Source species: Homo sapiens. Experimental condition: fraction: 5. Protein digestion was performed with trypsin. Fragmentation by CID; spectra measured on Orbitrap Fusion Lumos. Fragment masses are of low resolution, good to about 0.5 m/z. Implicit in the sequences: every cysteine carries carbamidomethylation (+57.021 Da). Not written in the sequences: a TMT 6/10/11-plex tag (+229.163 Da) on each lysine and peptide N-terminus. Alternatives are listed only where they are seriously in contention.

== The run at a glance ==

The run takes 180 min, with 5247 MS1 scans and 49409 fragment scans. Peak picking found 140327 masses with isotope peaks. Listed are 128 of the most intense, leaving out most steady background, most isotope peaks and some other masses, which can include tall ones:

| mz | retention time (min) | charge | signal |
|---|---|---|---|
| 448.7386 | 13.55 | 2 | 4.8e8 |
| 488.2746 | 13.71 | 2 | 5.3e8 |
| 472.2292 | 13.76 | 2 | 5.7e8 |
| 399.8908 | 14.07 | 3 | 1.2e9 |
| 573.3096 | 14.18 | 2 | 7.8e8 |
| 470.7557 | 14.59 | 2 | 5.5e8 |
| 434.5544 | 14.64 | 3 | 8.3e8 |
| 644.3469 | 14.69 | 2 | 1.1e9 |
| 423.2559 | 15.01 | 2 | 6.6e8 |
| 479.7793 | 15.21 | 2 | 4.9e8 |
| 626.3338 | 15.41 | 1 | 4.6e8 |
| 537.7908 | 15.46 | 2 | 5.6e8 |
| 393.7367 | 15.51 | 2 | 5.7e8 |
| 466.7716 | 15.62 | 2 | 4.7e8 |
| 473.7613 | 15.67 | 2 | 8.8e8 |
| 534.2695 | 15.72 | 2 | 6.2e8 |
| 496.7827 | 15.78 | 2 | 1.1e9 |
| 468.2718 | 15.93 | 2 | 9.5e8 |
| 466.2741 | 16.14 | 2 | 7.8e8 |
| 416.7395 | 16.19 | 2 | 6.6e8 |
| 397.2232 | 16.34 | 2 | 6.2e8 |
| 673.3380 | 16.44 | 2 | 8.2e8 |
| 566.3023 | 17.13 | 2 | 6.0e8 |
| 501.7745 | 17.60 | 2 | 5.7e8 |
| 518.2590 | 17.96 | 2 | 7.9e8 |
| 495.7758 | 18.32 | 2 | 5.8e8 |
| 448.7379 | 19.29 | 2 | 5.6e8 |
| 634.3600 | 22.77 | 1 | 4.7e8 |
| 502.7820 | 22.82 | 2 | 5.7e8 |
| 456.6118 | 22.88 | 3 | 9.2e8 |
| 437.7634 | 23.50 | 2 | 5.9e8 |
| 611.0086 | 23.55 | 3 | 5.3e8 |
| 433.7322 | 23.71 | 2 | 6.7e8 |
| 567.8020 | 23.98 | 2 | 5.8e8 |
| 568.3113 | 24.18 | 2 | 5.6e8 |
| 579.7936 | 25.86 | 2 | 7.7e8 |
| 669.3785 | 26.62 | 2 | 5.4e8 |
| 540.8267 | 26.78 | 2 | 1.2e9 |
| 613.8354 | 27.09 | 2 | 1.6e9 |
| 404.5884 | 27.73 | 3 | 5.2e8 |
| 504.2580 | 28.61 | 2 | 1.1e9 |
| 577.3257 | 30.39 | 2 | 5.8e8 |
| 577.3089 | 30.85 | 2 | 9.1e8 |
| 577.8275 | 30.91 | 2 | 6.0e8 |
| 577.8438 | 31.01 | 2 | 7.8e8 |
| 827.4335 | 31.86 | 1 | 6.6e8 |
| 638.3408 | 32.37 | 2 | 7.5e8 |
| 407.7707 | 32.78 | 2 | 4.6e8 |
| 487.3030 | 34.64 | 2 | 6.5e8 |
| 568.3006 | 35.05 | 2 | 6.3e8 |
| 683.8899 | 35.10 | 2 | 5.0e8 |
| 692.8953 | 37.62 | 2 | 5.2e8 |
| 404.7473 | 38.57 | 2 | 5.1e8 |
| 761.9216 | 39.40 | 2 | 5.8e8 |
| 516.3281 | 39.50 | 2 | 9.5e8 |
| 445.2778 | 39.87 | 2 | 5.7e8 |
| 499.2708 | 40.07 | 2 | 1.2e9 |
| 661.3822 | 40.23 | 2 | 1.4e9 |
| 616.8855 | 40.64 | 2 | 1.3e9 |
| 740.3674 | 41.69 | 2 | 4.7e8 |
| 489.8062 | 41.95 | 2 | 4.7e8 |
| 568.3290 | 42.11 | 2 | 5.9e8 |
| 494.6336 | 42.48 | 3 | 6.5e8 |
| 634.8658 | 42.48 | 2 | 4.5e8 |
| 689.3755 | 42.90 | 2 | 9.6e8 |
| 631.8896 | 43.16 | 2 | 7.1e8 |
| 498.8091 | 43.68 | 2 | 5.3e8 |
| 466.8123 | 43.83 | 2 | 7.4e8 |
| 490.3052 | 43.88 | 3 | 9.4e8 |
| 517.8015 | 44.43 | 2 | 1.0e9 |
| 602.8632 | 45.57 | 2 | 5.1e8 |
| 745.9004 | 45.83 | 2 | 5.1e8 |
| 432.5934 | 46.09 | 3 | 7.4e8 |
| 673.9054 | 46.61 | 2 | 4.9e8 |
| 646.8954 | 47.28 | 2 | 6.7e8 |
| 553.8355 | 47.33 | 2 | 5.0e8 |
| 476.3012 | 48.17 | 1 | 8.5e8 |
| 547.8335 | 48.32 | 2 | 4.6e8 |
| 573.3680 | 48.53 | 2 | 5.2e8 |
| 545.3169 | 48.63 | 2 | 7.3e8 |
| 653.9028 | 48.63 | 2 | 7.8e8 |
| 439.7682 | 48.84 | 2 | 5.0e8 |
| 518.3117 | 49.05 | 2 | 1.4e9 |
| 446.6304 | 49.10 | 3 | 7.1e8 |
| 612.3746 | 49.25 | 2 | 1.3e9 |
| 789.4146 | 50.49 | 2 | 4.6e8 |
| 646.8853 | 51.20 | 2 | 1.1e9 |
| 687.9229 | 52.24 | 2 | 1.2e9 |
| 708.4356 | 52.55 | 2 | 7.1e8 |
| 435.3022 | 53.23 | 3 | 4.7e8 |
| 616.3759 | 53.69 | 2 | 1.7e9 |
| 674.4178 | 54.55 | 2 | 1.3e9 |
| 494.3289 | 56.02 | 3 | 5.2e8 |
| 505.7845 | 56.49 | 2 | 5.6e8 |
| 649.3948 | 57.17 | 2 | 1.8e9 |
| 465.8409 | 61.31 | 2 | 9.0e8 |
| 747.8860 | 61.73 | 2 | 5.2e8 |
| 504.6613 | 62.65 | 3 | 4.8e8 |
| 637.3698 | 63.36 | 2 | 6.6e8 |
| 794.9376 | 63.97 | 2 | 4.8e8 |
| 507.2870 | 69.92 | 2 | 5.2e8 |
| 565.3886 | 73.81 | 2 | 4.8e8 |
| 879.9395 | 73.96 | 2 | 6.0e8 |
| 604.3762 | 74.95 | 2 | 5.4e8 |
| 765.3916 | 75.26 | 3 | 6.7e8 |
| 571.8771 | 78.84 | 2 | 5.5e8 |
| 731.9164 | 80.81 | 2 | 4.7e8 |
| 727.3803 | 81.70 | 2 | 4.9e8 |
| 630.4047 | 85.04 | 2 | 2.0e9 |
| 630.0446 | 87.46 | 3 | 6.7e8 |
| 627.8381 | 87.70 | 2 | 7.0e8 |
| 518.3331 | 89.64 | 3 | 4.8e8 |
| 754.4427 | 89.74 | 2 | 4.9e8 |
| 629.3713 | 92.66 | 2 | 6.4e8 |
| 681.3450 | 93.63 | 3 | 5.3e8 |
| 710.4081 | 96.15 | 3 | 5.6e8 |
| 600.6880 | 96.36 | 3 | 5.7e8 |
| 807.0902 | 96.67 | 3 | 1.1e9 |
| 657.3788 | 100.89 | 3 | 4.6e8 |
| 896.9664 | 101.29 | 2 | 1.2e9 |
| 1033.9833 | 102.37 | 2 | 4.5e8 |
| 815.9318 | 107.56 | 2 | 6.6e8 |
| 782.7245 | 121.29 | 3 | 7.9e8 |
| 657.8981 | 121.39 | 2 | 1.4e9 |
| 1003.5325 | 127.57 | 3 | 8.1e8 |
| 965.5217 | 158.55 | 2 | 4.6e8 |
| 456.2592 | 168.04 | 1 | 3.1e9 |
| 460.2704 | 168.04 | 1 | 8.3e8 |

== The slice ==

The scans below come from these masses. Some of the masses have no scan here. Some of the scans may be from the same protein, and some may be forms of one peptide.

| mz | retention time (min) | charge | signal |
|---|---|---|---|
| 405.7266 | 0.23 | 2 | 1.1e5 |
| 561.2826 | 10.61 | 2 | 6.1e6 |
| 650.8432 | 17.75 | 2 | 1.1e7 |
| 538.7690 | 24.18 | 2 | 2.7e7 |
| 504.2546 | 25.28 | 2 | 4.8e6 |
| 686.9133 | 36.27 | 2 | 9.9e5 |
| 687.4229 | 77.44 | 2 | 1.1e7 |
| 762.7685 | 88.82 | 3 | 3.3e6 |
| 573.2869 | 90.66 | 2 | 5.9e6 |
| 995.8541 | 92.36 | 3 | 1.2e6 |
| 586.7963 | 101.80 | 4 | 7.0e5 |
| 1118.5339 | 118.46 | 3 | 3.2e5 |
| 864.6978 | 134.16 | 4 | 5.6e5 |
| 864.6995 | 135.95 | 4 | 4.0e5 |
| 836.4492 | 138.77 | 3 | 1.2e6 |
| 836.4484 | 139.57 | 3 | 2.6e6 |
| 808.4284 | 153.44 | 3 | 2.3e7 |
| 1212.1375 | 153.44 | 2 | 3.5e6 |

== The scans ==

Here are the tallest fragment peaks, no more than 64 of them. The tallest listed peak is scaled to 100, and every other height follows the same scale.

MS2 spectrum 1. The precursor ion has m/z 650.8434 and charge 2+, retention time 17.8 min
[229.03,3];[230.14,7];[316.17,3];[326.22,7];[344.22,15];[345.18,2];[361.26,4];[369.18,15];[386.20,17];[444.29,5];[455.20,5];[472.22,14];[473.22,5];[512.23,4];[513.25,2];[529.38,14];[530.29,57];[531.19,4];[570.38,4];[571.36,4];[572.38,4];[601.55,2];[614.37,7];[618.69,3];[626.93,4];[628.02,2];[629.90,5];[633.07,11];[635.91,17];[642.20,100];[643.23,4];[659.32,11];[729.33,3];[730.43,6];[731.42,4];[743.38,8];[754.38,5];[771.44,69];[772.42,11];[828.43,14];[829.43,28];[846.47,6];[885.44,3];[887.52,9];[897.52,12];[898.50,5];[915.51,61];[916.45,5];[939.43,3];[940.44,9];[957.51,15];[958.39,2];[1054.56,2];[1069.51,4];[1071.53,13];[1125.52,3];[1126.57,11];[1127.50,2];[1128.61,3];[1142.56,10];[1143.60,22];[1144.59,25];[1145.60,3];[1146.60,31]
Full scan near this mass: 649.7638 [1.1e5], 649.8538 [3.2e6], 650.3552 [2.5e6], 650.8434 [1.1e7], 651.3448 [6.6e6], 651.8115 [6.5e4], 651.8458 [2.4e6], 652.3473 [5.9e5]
Fragment ions: 386.20 -> y4; 530.29 -> y6 +GS; 659.32 -> y7 +E; 772.42 -> y8 +I; 829.43 -> y9 +G; 957.51 -> y10 +Q; 344.22 -> b1 +N; 472.22 -> b2 +Q; 529.38 -> b3 +G; 771.44 -> b5 +IE; 828.43 -> b6 +G; 915.51 -> b7 +S; 1069.51 -> b9 +PG; 1126.57 -> b10 +G; 369.18 -> y4-NH3; 939.43 -> y10-H2O; 940.44 -> y10-NH3; 897.52 -> b7-H2O; 316.17 -> a1; 444.29 -> a2; 614.37 -> a4; 887.52 -> a7; 642.20 -> precursor-H2O^2+; 531.19 -> y6 isotope; 916.45 -> b7 isotope; 958.39 -> y10 isotope; 1127.50 -> b10 isotope
Candidate: NQGIEGSPGGR [99%]
Protein: Coiled-coil domain-containing protein 9B (CCDC9B, Q6ZUT6)

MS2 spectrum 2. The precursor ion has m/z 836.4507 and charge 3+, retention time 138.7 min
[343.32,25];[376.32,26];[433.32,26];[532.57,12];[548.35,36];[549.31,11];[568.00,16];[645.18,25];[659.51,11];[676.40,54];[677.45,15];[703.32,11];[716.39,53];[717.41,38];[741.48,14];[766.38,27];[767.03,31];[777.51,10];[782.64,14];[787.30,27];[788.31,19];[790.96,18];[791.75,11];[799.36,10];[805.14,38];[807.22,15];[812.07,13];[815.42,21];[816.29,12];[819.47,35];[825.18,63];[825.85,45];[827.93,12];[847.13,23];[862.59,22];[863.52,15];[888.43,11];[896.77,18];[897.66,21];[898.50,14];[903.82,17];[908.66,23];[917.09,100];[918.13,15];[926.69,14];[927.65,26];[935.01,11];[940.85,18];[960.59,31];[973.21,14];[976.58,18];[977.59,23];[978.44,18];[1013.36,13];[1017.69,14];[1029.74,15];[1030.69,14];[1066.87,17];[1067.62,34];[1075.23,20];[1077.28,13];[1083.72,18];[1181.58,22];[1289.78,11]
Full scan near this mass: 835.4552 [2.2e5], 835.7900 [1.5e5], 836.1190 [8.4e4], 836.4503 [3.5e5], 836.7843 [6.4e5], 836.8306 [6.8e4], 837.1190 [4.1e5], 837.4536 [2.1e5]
Fragment ions: 376.32 -> y1 +K; 433.32 -> y2 +G; 548.35 -> y3 +D; 676.40 -> y4 +Q; 862.59 -> y5 +W; 976.58 -> y6 +N; 896.77 -> y13^2+; 343.32 -> b1 +I; 716.39 -> b4 +PYL; 926.69 -> b6 +PI; 1289.78 -> b9 +TN[Deamidated]F; 766.38 -> b11^2+ +NQ; 1066.87 -> b16^2+; 549.31 -> y3 isotope; 677.45 -> y4 isotope; 863.52 -> y5 isotope
Candidate: IPYLPITN[Deamidated]FNQNWQDGK [70%] / IPYLPITNFN[Deamidated]QNWQDGK [5%] / something else [25%]
Protein: Filamin-B (FLNB, O75369), if the peptide is right

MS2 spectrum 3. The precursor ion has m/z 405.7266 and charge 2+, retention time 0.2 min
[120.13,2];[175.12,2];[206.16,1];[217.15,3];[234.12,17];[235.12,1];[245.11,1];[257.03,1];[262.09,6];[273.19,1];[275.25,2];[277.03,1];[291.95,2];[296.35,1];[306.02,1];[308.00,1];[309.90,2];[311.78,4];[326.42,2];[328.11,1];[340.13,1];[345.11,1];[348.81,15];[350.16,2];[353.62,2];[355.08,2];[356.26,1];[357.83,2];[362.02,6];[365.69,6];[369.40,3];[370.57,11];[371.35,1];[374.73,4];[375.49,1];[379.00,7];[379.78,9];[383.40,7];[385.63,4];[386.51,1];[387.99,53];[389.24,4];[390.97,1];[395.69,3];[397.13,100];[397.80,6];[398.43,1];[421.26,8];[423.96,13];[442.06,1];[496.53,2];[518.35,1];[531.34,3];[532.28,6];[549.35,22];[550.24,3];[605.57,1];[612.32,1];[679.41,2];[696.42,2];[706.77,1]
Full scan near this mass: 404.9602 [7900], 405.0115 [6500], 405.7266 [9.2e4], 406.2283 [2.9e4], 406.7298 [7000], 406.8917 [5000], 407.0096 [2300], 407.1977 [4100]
Fragment ions: nothing assigned
Candidate: no confident match

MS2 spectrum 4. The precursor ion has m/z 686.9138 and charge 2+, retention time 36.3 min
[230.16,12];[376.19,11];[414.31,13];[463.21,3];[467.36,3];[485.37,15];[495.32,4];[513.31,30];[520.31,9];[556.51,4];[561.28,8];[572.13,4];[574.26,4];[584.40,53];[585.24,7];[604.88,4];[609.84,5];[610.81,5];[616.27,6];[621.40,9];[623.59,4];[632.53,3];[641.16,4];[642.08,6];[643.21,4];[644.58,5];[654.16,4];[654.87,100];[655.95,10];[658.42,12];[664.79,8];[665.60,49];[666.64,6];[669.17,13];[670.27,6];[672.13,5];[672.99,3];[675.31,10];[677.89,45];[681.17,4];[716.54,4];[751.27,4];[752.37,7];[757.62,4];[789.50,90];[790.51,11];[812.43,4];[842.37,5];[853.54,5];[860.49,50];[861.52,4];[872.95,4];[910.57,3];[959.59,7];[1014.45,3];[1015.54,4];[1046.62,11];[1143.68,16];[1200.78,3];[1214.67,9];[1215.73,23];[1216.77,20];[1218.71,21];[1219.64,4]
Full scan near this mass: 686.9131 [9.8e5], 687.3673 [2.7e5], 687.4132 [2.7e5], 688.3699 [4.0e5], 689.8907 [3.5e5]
Fragment ions: 376.19 -> y1 +K; 463.21 -> y2 +S; 520.31 -> y3 +G; 621.40 -> y4 +T; 789.50 -> y6 +PA; 860.49 -> y7 +A; 959.59 -> y8 +V; 1046.62 -> y9 +S; 414.31 -> b2 +PS; 513.31 -> b3 +V; 584.40 -> b4 +A; 752.37 -> b6 +PA; 853.54 -> b7 +T; 910.57 -> b8 +G; 675.31 -> y5-NH3; 495.32 -> b3-H2O; 485.37 -> a3; 556.51 -> a4; 677.89 -> precursor-H2O^2+; 585.24 -> b4 isotope; 790.51 -> y6 isotope; 861.52 -> y7 isotope
Candidate: PSVAPATGSK [99%]
Protein: Coiled-coil domain-containing protein 9B (CCDC9B, Q6ZUT6)

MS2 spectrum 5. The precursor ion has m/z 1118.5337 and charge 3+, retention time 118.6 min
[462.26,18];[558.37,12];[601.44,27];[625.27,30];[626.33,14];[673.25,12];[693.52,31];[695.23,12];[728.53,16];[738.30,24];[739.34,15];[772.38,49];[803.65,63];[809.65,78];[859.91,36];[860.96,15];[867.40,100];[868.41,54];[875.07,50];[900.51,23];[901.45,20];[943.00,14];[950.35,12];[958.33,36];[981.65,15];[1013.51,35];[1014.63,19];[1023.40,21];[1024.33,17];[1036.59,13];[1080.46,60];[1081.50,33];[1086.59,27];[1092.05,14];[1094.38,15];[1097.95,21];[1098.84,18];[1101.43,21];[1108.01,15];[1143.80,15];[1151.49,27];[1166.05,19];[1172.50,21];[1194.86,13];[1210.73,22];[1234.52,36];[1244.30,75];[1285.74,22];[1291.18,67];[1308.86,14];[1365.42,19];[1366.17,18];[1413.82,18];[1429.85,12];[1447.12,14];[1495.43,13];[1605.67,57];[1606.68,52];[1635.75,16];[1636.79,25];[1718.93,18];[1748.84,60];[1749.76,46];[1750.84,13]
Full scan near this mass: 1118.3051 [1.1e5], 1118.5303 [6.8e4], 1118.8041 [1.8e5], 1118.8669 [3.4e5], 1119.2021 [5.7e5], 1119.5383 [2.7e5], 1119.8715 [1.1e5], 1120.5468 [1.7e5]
Fragment ions: 462.26 -> y4; 625.27 -> y5 +Y; 738.30 -> y6 +I; 867.40 -> y7 +E; 1023.40 -> y9 +GV; 1080.46 -> y10 +G; 1151.49 -> y11 +A; 1605.67 -> y15; 803.65 -> y15^2+; 1718.93 -> y16 +L; 859.91 -> y16^2+; 558.37 -> b3 +NDV; 673.25 -> b4 +D; 772.38 -> b5 +V; 900.51 -> b6 +Q; 1013.51 -> b7 +I; 693.52 -> b10^2+ +DQE; 1635.75 -> b12 +SY; 1748.84 -> b13 +L; 875.07 -> b13^2+; 1166.05 -> b19^2+; 1194.86 -> b20^2+ +G; 1244.30 -> b21^2+ +V; 1308.86 -> b22^2+ +E; 1365.42 -> b23^2+ +I; 1447.12 -> b24^2+ +Y; 1036.59 -> b16-H2O^2+; 1495.43 -> b25-H2O^2+; 626.33 -> y5 isotope; 868.41 -> y7 isotope; 1014.63 -> b7 isotope; 1024.33 -> y9 isotope; 1081.50 -> y10 isotope; 1606.68 -> y15 isotope; 1749.76 -> b13 isotope
Candidate: NDVDVQIDQESYLPEDIAGGVEIYN[Deamidated]GDR [90%]
Protein: V-type proton ATPase subunit E 1 (ATP6V1E1, P36543)

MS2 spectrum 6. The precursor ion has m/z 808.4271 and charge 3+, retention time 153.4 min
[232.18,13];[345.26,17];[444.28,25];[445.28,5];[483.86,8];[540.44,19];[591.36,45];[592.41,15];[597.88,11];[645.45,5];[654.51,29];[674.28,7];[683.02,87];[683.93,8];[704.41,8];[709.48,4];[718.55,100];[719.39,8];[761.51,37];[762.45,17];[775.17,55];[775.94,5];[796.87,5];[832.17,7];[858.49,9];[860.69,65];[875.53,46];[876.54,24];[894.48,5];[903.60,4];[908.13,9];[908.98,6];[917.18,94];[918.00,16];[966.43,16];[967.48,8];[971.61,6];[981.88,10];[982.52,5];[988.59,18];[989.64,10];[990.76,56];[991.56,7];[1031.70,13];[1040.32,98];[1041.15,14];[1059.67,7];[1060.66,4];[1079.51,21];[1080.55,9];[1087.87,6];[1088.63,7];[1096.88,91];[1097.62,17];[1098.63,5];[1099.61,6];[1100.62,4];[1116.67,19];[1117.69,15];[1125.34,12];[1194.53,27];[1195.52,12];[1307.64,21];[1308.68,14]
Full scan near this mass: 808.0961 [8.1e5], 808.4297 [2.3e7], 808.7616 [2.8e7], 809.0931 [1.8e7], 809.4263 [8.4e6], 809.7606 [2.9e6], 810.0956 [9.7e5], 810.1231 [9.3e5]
Fragment ions: 232.18 -> y2 +GR; 345.26 -> y3 +L; 444.28 -> y4 +V; 591.36 -> y5 +F; 704.41 -> y6 +I; 761.51 -> y7 +G; 875.53 -> y8 +N; 988.59 -> y9 +L; 1059.67 -> y10 +A; 1116.67 -> y11 +G; 674.28 -> b4; 966.43 -> b6 +EY; 1079.51 -> b7 +I; 540.44 -> b7^2+; 1194.53 -> b8 +D; 597.88 -> b8^2+; 1307.64 -> b9 +I; 654.51 -> b9^2+; 683.02 -> b10^2+ +G; 718.55 -> b11^2+ +A; 775.17 -> b12^2+ +L; 832.17 -> b13^2+ +N; 860.69 -> b14^2+ +G; 917.18 -> b15^2+ +I; 990.76 -> b16^2+ +F; 1040.32 -> b17^2+ +V; 1096.88 -> b18^2+ +L; 1125.34 -> b19^2+ +G; 858.49 -> y8-NH3; 971.61 -> y9-NH3; 1099.61 -> y11-NH3; 709.48 -> b11-H2O^2+; 908.13 -> b15-H2O^2+; 445.28 -> y4 isotope; 592.41 -> y5 isotope; 762.45 -> y7 isotope; 876.54 -> y8 isotope; 967.48 -> b6 isotope; 989.64 -> y9 isotope; 1060.66 -> y10 isotope; 1080.55 -> b7 isotope; 1100.62 -> y11-NH3 isotope; 1117.69 -> y11 isotope; 1195.52 -> b8 isotope; 1308.68 -> b9 isotope
Candidate: EEADEYIDIGALNGIFVLGR [99%]
Protein: ATP-citrate synthase (ACLY, P53396)

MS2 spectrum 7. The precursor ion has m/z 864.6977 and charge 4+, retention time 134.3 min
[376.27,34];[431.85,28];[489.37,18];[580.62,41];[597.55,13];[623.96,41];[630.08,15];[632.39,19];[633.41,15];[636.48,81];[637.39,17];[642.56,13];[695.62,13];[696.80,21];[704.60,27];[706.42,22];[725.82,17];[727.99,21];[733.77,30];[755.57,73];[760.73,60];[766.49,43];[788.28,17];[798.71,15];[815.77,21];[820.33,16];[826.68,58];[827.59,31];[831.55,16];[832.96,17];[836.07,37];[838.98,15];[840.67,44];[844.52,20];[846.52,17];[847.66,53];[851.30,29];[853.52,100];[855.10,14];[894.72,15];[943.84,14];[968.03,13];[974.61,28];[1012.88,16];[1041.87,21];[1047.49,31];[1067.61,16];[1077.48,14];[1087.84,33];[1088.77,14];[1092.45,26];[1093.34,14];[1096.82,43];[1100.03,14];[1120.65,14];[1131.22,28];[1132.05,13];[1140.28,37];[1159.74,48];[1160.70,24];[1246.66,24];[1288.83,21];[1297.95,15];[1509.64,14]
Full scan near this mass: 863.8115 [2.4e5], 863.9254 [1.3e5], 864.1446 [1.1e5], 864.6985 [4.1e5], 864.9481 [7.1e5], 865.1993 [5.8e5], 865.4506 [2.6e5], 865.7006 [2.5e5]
Fragment ions: 376.27 -> y1 +K; 489.37 -> y2 +L; 636.48 -> y3 +F; 431.85 -> y5^2+ +PE; 1159.74 -> y8 +PTV; 580.62 -> y8^2+; 1246.66 -> y9 +S; 623.96 -> y9^2+; 632.39 -> b4; 1092.45 -> b8; 1509.64 -> b12; 1012.88 -> b17^2+; 1297.95 -> b23^2+; 844.52 -> y5-H2O; 894.72 -> b15-H2O^2+; 968.03 -> b16-H2O^2+; 1096.82 -> b19-H2O^2+; 1100.03 -> b20-H3PO4^2+; 1140.28 -> b20-H2O^2+; 1288.83 -> b23-H2O^2+; 840.67 -> precursor-H3PO4^4+; 637.39 -> y3 isotope; 1093.34 -> b8 isotope; 1160.70 -> y8 isotope
Candidate: VSESPS[Phospho]PVTTNTPAQFASVSPTVPEFLK [70%] / VSES[Phospho]PSPVTTNTPAQFASVSPTVPEFLK [10%] / something else [20%]
Protein: Myocardin-related transcription factor B (MRTFB, Q9ULH7)

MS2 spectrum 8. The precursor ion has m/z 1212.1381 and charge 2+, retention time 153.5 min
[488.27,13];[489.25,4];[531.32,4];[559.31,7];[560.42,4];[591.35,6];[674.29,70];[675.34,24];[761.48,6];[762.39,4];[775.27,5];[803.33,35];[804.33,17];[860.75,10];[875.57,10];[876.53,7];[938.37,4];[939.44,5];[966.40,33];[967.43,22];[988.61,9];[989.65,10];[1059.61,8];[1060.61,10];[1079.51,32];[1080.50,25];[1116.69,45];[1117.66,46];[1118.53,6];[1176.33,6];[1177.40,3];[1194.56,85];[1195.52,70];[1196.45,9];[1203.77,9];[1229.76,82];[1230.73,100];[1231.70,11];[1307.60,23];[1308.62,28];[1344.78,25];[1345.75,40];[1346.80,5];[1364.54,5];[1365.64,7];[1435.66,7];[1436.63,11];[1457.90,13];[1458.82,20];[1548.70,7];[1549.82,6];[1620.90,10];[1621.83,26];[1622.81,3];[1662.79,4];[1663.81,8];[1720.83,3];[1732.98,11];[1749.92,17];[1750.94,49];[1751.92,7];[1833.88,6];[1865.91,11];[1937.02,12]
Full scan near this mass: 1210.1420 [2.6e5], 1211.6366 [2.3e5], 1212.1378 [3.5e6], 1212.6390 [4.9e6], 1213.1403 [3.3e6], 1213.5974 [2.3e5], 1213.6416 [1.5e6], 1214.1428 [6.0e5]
Same neutral mass as scan 6, in a different charge state and at about the same time. Recurring here: that scan's b8, b9, y5, y7, y8, y9, y10 and y11.
Fragment ions: 591.35 -> y5; 761.48 -> y7 +GI; 875.57 -> y8 +N; 988.61 -> y9 +L; 1059.61 -> y10 +A; 1116.69 -> y11 +G; 1229.76 -> y12 +I; 1344.78 -> y13 +D; 1457.90 -> y14 +I; 1620.90 -> y15 +Y; 1749.92 -> y16 +E; 488.27 -> b2 +EE; 559.31 -> b3 +A; 674.29 -> b4 +D; 803.33 -> b5 +E; 966.40 -> b6 +Y; 1079.51 -> b7 +I; 1194.56 -> b8 +D; 1307.60 -> b9 +I; 1364.54 -> b10 +G; 1435.66 -> b11 +A; 1548.70 -> b12 +L; 1662.79 -> b13 +N; 1732.98 -> y16-NH3; 531.32 -> a3; 775.27 -> a5; 938.37 -> a6; 489.25 -> b2 isotope; 675.34 -> b4 isotope; 804.33 -> b5 isotope; 876.53 -> y8 isotope; 967.43 -> b6 isotope; 1080.50 -> b7 isotope; 1195.52 -> b8 isotope; 1549.82 -> b12 isotope
Candidate: EEADEYIDIGALNGIFVLGR [99%]
Protein: ATP-citrate synthase (ACLY, P53396)

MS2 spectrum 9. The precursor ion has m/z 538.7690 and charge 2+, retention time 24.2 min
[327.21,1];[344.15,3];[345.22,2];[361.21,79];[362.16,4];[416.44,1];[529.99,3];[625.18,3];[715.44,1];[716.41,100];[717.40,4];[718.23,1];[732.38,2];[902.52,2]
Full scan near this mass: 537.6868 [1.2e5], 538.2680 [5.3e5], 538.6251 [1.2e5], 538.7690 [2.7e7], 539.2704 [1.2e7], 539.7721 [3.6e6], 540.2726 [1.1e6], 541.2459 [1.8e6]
Fragment ions: 361.21 -> y2 +WR; 732.38 -> y6; 345.22 -> b1 +D; 716.41 -> b5; 902.52 -> b6 +W; 344.15 -> y2-NH3; 529.99 -> precursor-H2O^2+; 362.16 -> y2 isotope; 717.40 -> b5 isotope
Candidate: DAQGDWR [98%]
Protein: Coiled-coil domain-containing protein 9B (CCDC9B, Q6ZUT6)

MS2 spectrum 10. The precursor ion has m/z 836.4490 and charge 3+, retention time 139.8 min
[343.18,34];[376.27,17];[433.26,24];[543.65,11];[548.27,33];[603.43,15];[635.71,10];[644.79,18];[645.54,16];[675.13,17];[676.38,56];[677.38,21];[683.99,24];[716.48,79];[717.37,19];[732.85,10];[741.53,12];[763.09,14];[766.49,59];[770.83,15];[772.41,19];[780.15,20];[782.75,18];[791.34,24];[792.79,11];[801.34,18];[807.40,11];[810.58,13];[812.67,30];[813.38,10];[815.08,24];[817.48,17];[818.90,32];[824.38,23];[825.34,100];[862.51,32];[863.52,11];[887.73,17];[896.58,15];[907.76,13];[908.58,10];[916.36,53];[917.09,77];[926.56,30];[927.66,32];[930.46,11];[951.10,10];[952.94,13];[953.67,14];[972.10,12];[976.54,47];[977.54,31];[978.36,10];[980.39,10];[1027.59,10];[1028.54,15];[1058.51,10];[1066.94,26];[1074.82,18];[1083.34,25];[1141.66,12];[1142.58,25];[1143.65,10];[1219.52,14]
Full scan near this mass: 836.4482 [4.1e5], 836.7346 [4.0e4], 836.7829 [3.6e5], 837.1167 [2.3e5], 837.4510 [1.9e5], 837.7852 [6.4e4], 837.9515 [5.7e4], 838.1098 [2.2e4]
Fragment ions: 376.27 -> y1 +K; 433.26 -> y2 +G; 548.27 -> y3 +D; 676.38 -> y4 +Q; 862.51 -> y5 +W; 976.54 -> y6 +N; 1219.52 -> y8 +N[Deamidated]Q; 683.99 -> y9^2+ +F; 791.34 -> y11^2+ +TN; 896.58 -> y13^2+ +PI; 952.94 -> y14^2+ +L; 1083.34 -> y16^2+ +PY; 343.18 -> b1 +I; 603.43 -> b3 +PY; 716.48 -> b4 +L; 926.56 -> b6 +PI; 1027.59 -> b7 +T; 1141.66 -> b8 +N; 644.79 -> b9^2+ +F; 766.49 -> b11^2+ +N[Deamidated]Q; 916.36 -> b13^2+ +NW; 677.38 -> y4 isotope; 717.37 -> b4 isotope; 863.52 -> y5 isotope; 977.54 -> y6 isotope
Candidate: IPYLPITNFN[Deamidated]QNWQDGK [50%] / IPYLPITNFNQ[Deamidated]NWQDGK [30%] / IPYLPITN[Deamidated]FNQNWQDGK [10%] / IPYLPITNFNQN[Deamidated]WQDGK [5%]
Protein: Filamin-B (FLNB, O75369)

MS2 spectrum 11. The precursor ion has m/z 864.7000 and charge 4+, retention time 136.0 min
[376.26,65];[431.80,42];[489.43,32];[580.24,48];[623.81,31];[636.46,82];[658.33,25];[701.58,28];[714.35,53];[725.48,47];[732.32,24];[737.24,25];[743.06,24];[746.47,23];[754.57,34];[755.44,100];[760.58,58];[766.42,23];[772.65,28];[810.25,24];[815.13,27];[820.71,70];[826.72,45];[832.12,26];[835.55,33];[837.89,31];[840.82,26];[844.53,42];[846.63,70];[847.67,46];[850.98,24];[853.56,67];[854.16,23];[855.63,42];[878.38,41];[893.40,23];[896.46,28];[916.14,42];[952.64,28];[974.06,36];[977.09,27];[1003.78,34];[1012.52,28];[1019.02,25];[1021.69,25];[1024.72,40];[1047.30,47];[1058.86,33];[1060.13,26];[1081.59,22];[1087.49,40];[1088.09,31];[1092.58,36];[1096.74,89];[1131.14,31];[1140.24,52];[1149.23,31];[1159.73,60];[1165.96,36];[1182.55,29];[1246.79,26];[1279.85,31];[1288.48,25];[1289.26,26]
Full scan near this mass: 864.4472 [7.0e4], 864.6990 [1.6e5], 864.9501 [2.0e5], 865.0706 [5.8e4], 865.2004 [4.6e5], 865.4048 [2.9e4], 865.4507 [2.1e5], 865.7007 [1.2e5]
Fragment ions: 376.26 -> y1 +K; 489.43 -> y2 +L; 636.46 -> y3 +F; 1159.73 -> y8; 1246.79 -> y9 +S; 974.06 -> y16^2+; 1024.72 -> y17^2+ +T; 1081.59 -> y18^2+ +N; 1182.55 -> y20^2+ +TT; 896.46 -> b6; 1092.58 -> b8 +PV; 977.09 -> b16^2+; 1012.52 -> b17^2+ +A; 1149.23 -> b20^2+ +SVS; 1096.74 -> b19-H2O^2+; 1140.24 -> b20-H2O^2+
Candidate: VSES[Phospho]PSPVTTNTPAQFASVSPTVPEFLK [55%] / VSESPS[Phospho]PVTTNTPAQFASVSPTVPEFLK [20%] / VS[Phospho]ESPSPVTTNTPAQFASVSPTVPEFLK [10%] / something else [15%]
Protein: Myocardin-related transcription factor B (MRTFB, Q9ULH7)

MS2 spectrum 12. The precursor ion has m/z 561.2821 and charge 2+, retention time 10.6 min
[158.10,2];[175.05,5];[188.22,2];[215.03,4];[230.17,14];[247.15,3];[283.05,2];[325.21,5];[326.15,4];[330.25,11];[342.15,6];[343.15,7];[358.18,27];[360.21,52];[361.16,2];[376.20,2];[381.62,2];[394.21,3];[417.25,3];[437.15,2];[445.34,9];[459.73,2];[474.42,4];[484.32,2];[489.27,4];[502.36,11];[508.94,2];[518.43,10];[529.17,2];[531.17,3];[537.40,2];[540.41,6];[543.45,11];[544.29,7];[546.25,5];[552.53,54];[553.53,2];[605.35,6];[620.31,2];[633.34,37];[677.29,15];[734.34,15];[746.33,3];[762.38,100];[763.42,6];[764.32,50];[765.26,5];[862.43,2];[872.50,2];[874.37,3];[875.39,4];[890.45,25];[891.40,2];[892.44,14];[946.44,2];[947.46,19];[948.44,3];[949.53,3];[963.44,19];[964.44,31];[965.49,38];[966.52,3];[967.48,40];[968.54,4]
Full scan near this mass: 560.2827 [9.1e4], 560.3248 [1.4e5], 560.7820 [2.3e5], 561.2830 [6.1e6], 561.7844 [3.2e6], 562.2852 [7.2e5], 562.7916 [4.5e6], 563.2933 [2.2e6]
Fragment ions: 175.05 -> y1 +R; 360.21 -> y3 +QG; 489.27 -> y4 +E; 620.31 -> y5 +M; 677.29 -> y6 +G; 764.32 -> y7 +S; 358.18 -> b1 +Q; 445.34 -> b2 +S; 502.36 -> b3 +G; 633.34 -> b4 +M; 762.38 -> b5 +E; 890.45 -> b6 +Q; 947.46 -> b7 +G; 158.10 -> y1-NH3; 215.03 -> y2-NH3; 342.15 -> y3-H2O; 343.15 -> y3-NH3; 746.33 -> y7-H2O; 484.32 -> b3-H2O; 872.50 -> b6-H2O; 330.25 -> a1; 417.25 -> a2; 605.35 -> a4; 734.34 -> a5; 862.43 -> a6; 552.53 -> precursor-H2O^2+; 361.16 -> y3 isotope; 763.42 -> b5 isotope; 765.26 -> y7 isotope; 891.40 -> b6 isotope; 948.44 -> b7 isotope
Candidate: QSGMEQGR [99%]
Protein: Coiled-coil domain-containing protein 9B (CCDC9B, Q6ZUT6)

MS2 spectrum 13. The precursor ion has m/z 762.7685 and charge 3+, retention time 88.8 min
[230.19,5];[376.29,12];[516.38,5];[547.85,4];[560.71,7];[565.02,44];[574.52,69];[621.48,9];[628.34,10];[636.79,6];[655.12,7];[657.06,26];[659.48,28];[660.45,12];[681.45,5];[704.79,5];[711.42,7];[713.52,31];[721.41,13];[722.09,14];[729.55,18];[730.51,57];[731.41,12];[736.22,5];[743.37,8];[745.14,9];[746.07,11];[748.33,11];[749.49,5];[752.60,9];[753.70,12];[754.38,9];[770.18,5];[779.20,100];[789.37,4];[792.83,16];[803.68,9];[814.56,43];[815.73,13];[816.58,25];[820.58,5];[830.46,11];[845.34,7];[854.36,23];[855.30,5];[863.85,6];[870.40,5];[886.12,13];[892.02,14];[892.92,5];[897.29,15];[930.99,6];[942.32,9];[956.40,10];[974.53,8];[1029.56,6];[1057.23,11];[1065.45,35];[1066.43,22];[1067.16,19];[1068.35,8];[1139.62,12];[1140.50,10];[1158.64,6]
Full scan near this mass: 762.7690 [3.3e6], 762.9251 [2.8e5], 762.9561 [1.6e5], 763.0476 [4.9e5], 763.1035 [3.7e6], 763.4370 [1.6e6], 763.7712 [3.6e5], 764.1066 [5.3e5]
Fragment ions: 376.29 -> y1 +K; 659.48 -> y3 +PW; 730.51 -> y4 +A; 845.34 -> y5 +D; 974.53 -> y6 +E; 1158.64 -> y8 +LA; 930.99 -> y12^2+; 565.02 -> b6^2+; 621.48 -> b7^2+ +L; 657.06 -> b8^2+ +A; 721.41 -> b9^2+ +E; 779.20 -> b10^2+ +D; 814.56 -> b11^2+ +A; 628.34 -> a4 or y9-H2O^2+; 956.40 -> b13^2+ or y6-H2O; 660.45 -> y3 isotope; 731.41 -> y4 isotope
Candidate: PVTEKDLAEDAPWK [99%]
Protein: Filamin-B (FLNB, O75369)

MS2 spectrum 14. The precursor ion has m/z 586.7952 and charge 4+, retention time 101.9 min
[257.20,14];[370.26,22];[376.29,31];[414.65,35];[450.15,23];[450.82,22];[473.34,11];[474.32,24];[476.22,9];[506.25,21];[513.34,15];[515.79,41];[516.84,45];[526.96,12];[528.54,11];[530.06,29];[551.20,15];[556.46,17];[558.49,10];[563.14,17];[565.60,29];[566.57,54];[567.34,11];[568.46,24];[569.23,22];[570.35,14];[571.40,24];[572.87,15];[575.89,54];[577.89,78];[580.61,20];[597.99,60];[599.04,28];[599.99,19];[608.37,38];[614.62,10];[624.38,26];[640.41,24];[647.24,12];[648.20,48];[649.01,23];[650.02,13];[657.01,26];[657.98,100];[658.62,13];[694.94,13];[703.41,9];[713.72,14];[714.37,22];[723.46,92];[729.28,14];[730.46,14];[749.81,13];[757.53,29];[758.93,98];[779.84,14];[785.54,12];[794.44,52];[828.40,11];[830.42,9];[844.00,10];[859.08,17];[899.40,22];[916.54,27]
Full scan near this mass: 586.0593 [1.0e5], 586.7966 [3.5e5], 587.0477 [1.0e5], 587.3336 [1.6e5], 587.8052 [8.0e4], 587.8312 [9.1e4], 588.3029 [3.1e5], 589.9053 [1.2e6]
Fragment ions: 376.29 -> y1 +K; 513.34 -> y2 +H; 526.96 -> y7^2+; 608.37 -> y8^2+ +Y; 657.98 -> y9^2+ +V; 723.46 -> y10^2+ +M; 758.93 -> y11^2+ +A; 794.44 -> y12^2+ +A; 844.00 -> y13^2+ +V; 474.32 -> b2 +DE; 571.40 -> b3 +P; 757.53 -> b5 +SV; 828.40 -> b6 +A; 515.79 -> b8^2+ +AM; 565.60 -> b9^2+ +V; 916.54 -> b15^2+; 640.41 -> b4-H2O
Candidate: DEPSVAAMVYPFTGDHK and a sodium ion in place of a proton (+21.982 Da), position not fixed by the fragments [90%]
Protein: ATP-citrate synthase (ACLY, P53396)

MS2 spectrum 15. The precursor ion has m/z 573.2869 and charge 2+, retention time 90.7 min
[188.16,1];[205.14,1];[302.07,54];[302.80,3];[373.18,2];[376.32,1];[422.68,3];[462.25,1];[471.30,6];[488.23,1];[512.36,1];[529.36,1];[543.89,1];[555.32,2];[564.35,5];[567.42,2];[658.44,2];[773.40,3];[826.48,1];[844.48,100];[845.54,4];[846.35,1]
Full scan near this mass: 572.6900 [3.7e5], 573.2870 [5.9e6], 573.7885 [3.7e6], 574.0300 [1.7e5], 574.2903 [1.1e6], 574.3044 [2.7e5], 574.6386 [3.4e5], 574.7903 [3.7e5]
Fragment ions: 205.14 -> y1 +W; 302.07 -> y2 +P; 373.18 -> y3 +A; 529.36 -> b3 +DLA; 773.40 -> b5 +ED; 844.48 -> b6 +A; 826.48 -> b6-H2O; 564.35 -> precursor-H2O^2+; 845.54 -> b6 isotope
Candidate: DLAEDAPW [99%]
Protein: Filamin-B (FLNB, O75369) (or a close relative)

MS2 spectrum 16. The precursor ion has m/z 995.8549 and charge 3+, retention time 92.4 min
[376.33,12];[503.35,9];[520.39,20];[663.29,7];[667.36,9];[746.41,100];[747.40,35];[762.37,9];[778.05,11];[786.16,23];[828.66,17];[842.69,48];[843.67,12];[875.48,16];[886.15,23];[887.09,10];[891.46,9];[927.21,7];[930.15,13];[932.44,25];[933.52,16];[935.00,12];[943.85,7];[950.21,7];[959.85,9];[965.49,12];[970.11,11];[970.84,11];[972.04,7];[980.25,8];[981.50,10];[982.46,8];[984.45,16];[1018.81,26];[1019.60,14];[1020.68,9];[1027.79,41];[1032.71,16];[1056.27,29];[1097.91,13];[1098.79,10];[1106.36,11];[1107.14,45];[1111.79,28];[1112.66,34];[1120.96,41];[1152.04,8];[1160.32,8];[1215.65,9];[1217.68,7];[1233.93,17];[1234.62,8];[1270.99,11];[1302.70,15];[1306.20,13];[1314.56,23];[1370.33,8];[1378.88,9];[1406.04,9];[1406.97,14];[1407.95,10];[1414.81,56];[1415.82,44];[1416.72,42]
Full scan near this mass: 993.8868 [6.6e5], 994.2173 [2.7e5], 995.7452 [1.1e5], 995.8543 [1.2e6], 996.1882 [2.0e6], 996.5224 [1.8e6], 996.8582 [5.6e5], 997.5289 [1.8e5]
Fragment ions: 376.33 -> y1 +K; 520.39 -> y3 +GS; 746.41 -> y5 +PE; 1215.65 -> y9; 1302.70 -> y10 +S; 1056.27 -> y18^2+; 1112.66 -> y19^2+ +L; 828.66 -> y21^3+ +CV; 1270.99 -> y22^2+ +G; 1314.56 -> y23^2+ +S; 663.29 -> b4; 762.37 -> b5 +V; 875.48 -> b6 +L; 778.05 -> b13^2+; 842.69 -> b14^2+ +E; 886.15 -> b15^2+ +S; 1120.96 -> b19^2+; 1111.79 -> b19-H2O^2+; 1160.32 -> b20-H2O^2+; 503.35 -> b3 or y3-NH3; 932.44 -> b7 or y6; 1027.79 -> y17^2+ or b18^2+; 1233.93 -> b21^2+ or y21-NH3^2+; 747.40 -> y5 isotope
Candidate: ESGCVLGLRPGAQESPVSWPEGSK [99%]
Protein: Coiled-coil domain-containing protein 9B (CCDC9B, Q6ZUT6)

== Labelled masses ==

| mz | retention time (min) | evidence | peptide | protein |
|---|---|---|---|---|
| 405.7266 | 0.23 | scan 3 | unassigned | - |
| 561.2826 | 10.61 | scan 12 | QSGMEQGR | CCDC9B |
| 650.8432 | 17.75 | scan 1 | NQGIEGSPGGR | CCDC9B |
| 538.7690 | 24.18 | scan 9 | DAQGDWR | CCDC9B |
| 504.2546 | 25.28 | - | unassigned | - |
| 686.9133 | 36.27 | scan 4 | PSVAPATGSK | CCDC9B |
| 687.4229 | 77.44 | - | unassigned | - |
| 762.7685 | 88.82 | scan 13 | PVTEKDLAEDAPWK | FLNB |
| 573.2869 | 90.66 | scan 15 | DLAEDAPW | FLNB (or a close relative) |
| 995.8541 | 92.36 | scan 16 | ESGCVLGLRPGAQESPVSWPEGSK | CCDC9B |
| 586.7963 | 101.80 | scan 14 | DEPSVAAMVYPFTGDHK plus a sodium ion in place of a proton (+21.982 Da), site not determined | ACLY |
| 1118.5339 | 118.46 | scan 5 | NDVDVQIDQESYLPEDIAGGVEIYN[Deamidated]GDR | ATP6V1E1 |
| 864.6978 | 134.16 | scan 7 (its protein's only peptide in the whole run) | VSESPS[Phospho]PVTTNTPAQFASVSPTVPEFLK (site uncertain) | MRTFB (rests on one peptide) |
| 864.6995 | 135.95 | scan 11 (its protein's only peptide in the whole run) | VSES[Phospho]PSPVTTNTPAQFASVSPTVPEFLK (site uncertain) | MRTFB (rests on one peptide) |
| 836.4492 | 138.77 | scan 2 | IPYLPITN[Deamidated]FNQNWQDGK (uncertain) | FLNB, if the peptide is right |
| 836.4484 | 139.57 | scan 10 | IPYLPITNFN[Deamidated]QNWQDGK (site uncertain) | FLNB |
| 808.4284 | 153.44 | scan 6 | EEADEYIDIGALNGIFVLGR | ACLY |
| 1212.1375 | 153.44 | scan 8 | EEADEYIDIGALNGIFVLGR | ACLY |

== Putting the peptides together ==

- Scans 1, 4, 9, 12 and 16: 5 peptides of Coiled-coil domain-containing protein 9B (CCDC9B, Q6ZUT6). These scans cover residues 187-197, 255-261, 318-327, 372-379 and 434-457 of its 534 residues.
- Scans 6, 8 and 14: 2 peptides of ATP-citrate synthase (ACLY, P53396). These scans cover residues 522-538 and 1046-1065 of its 1101 residues.
- Scans 10, 13 and 15: 3 peptides of Filamin-B (FLNB, O75369). These scans cover residues 2-15 and 153-169 of its 2602 residues. 1 of the peptides could also come from a close relative. Scan 2 may belong here too.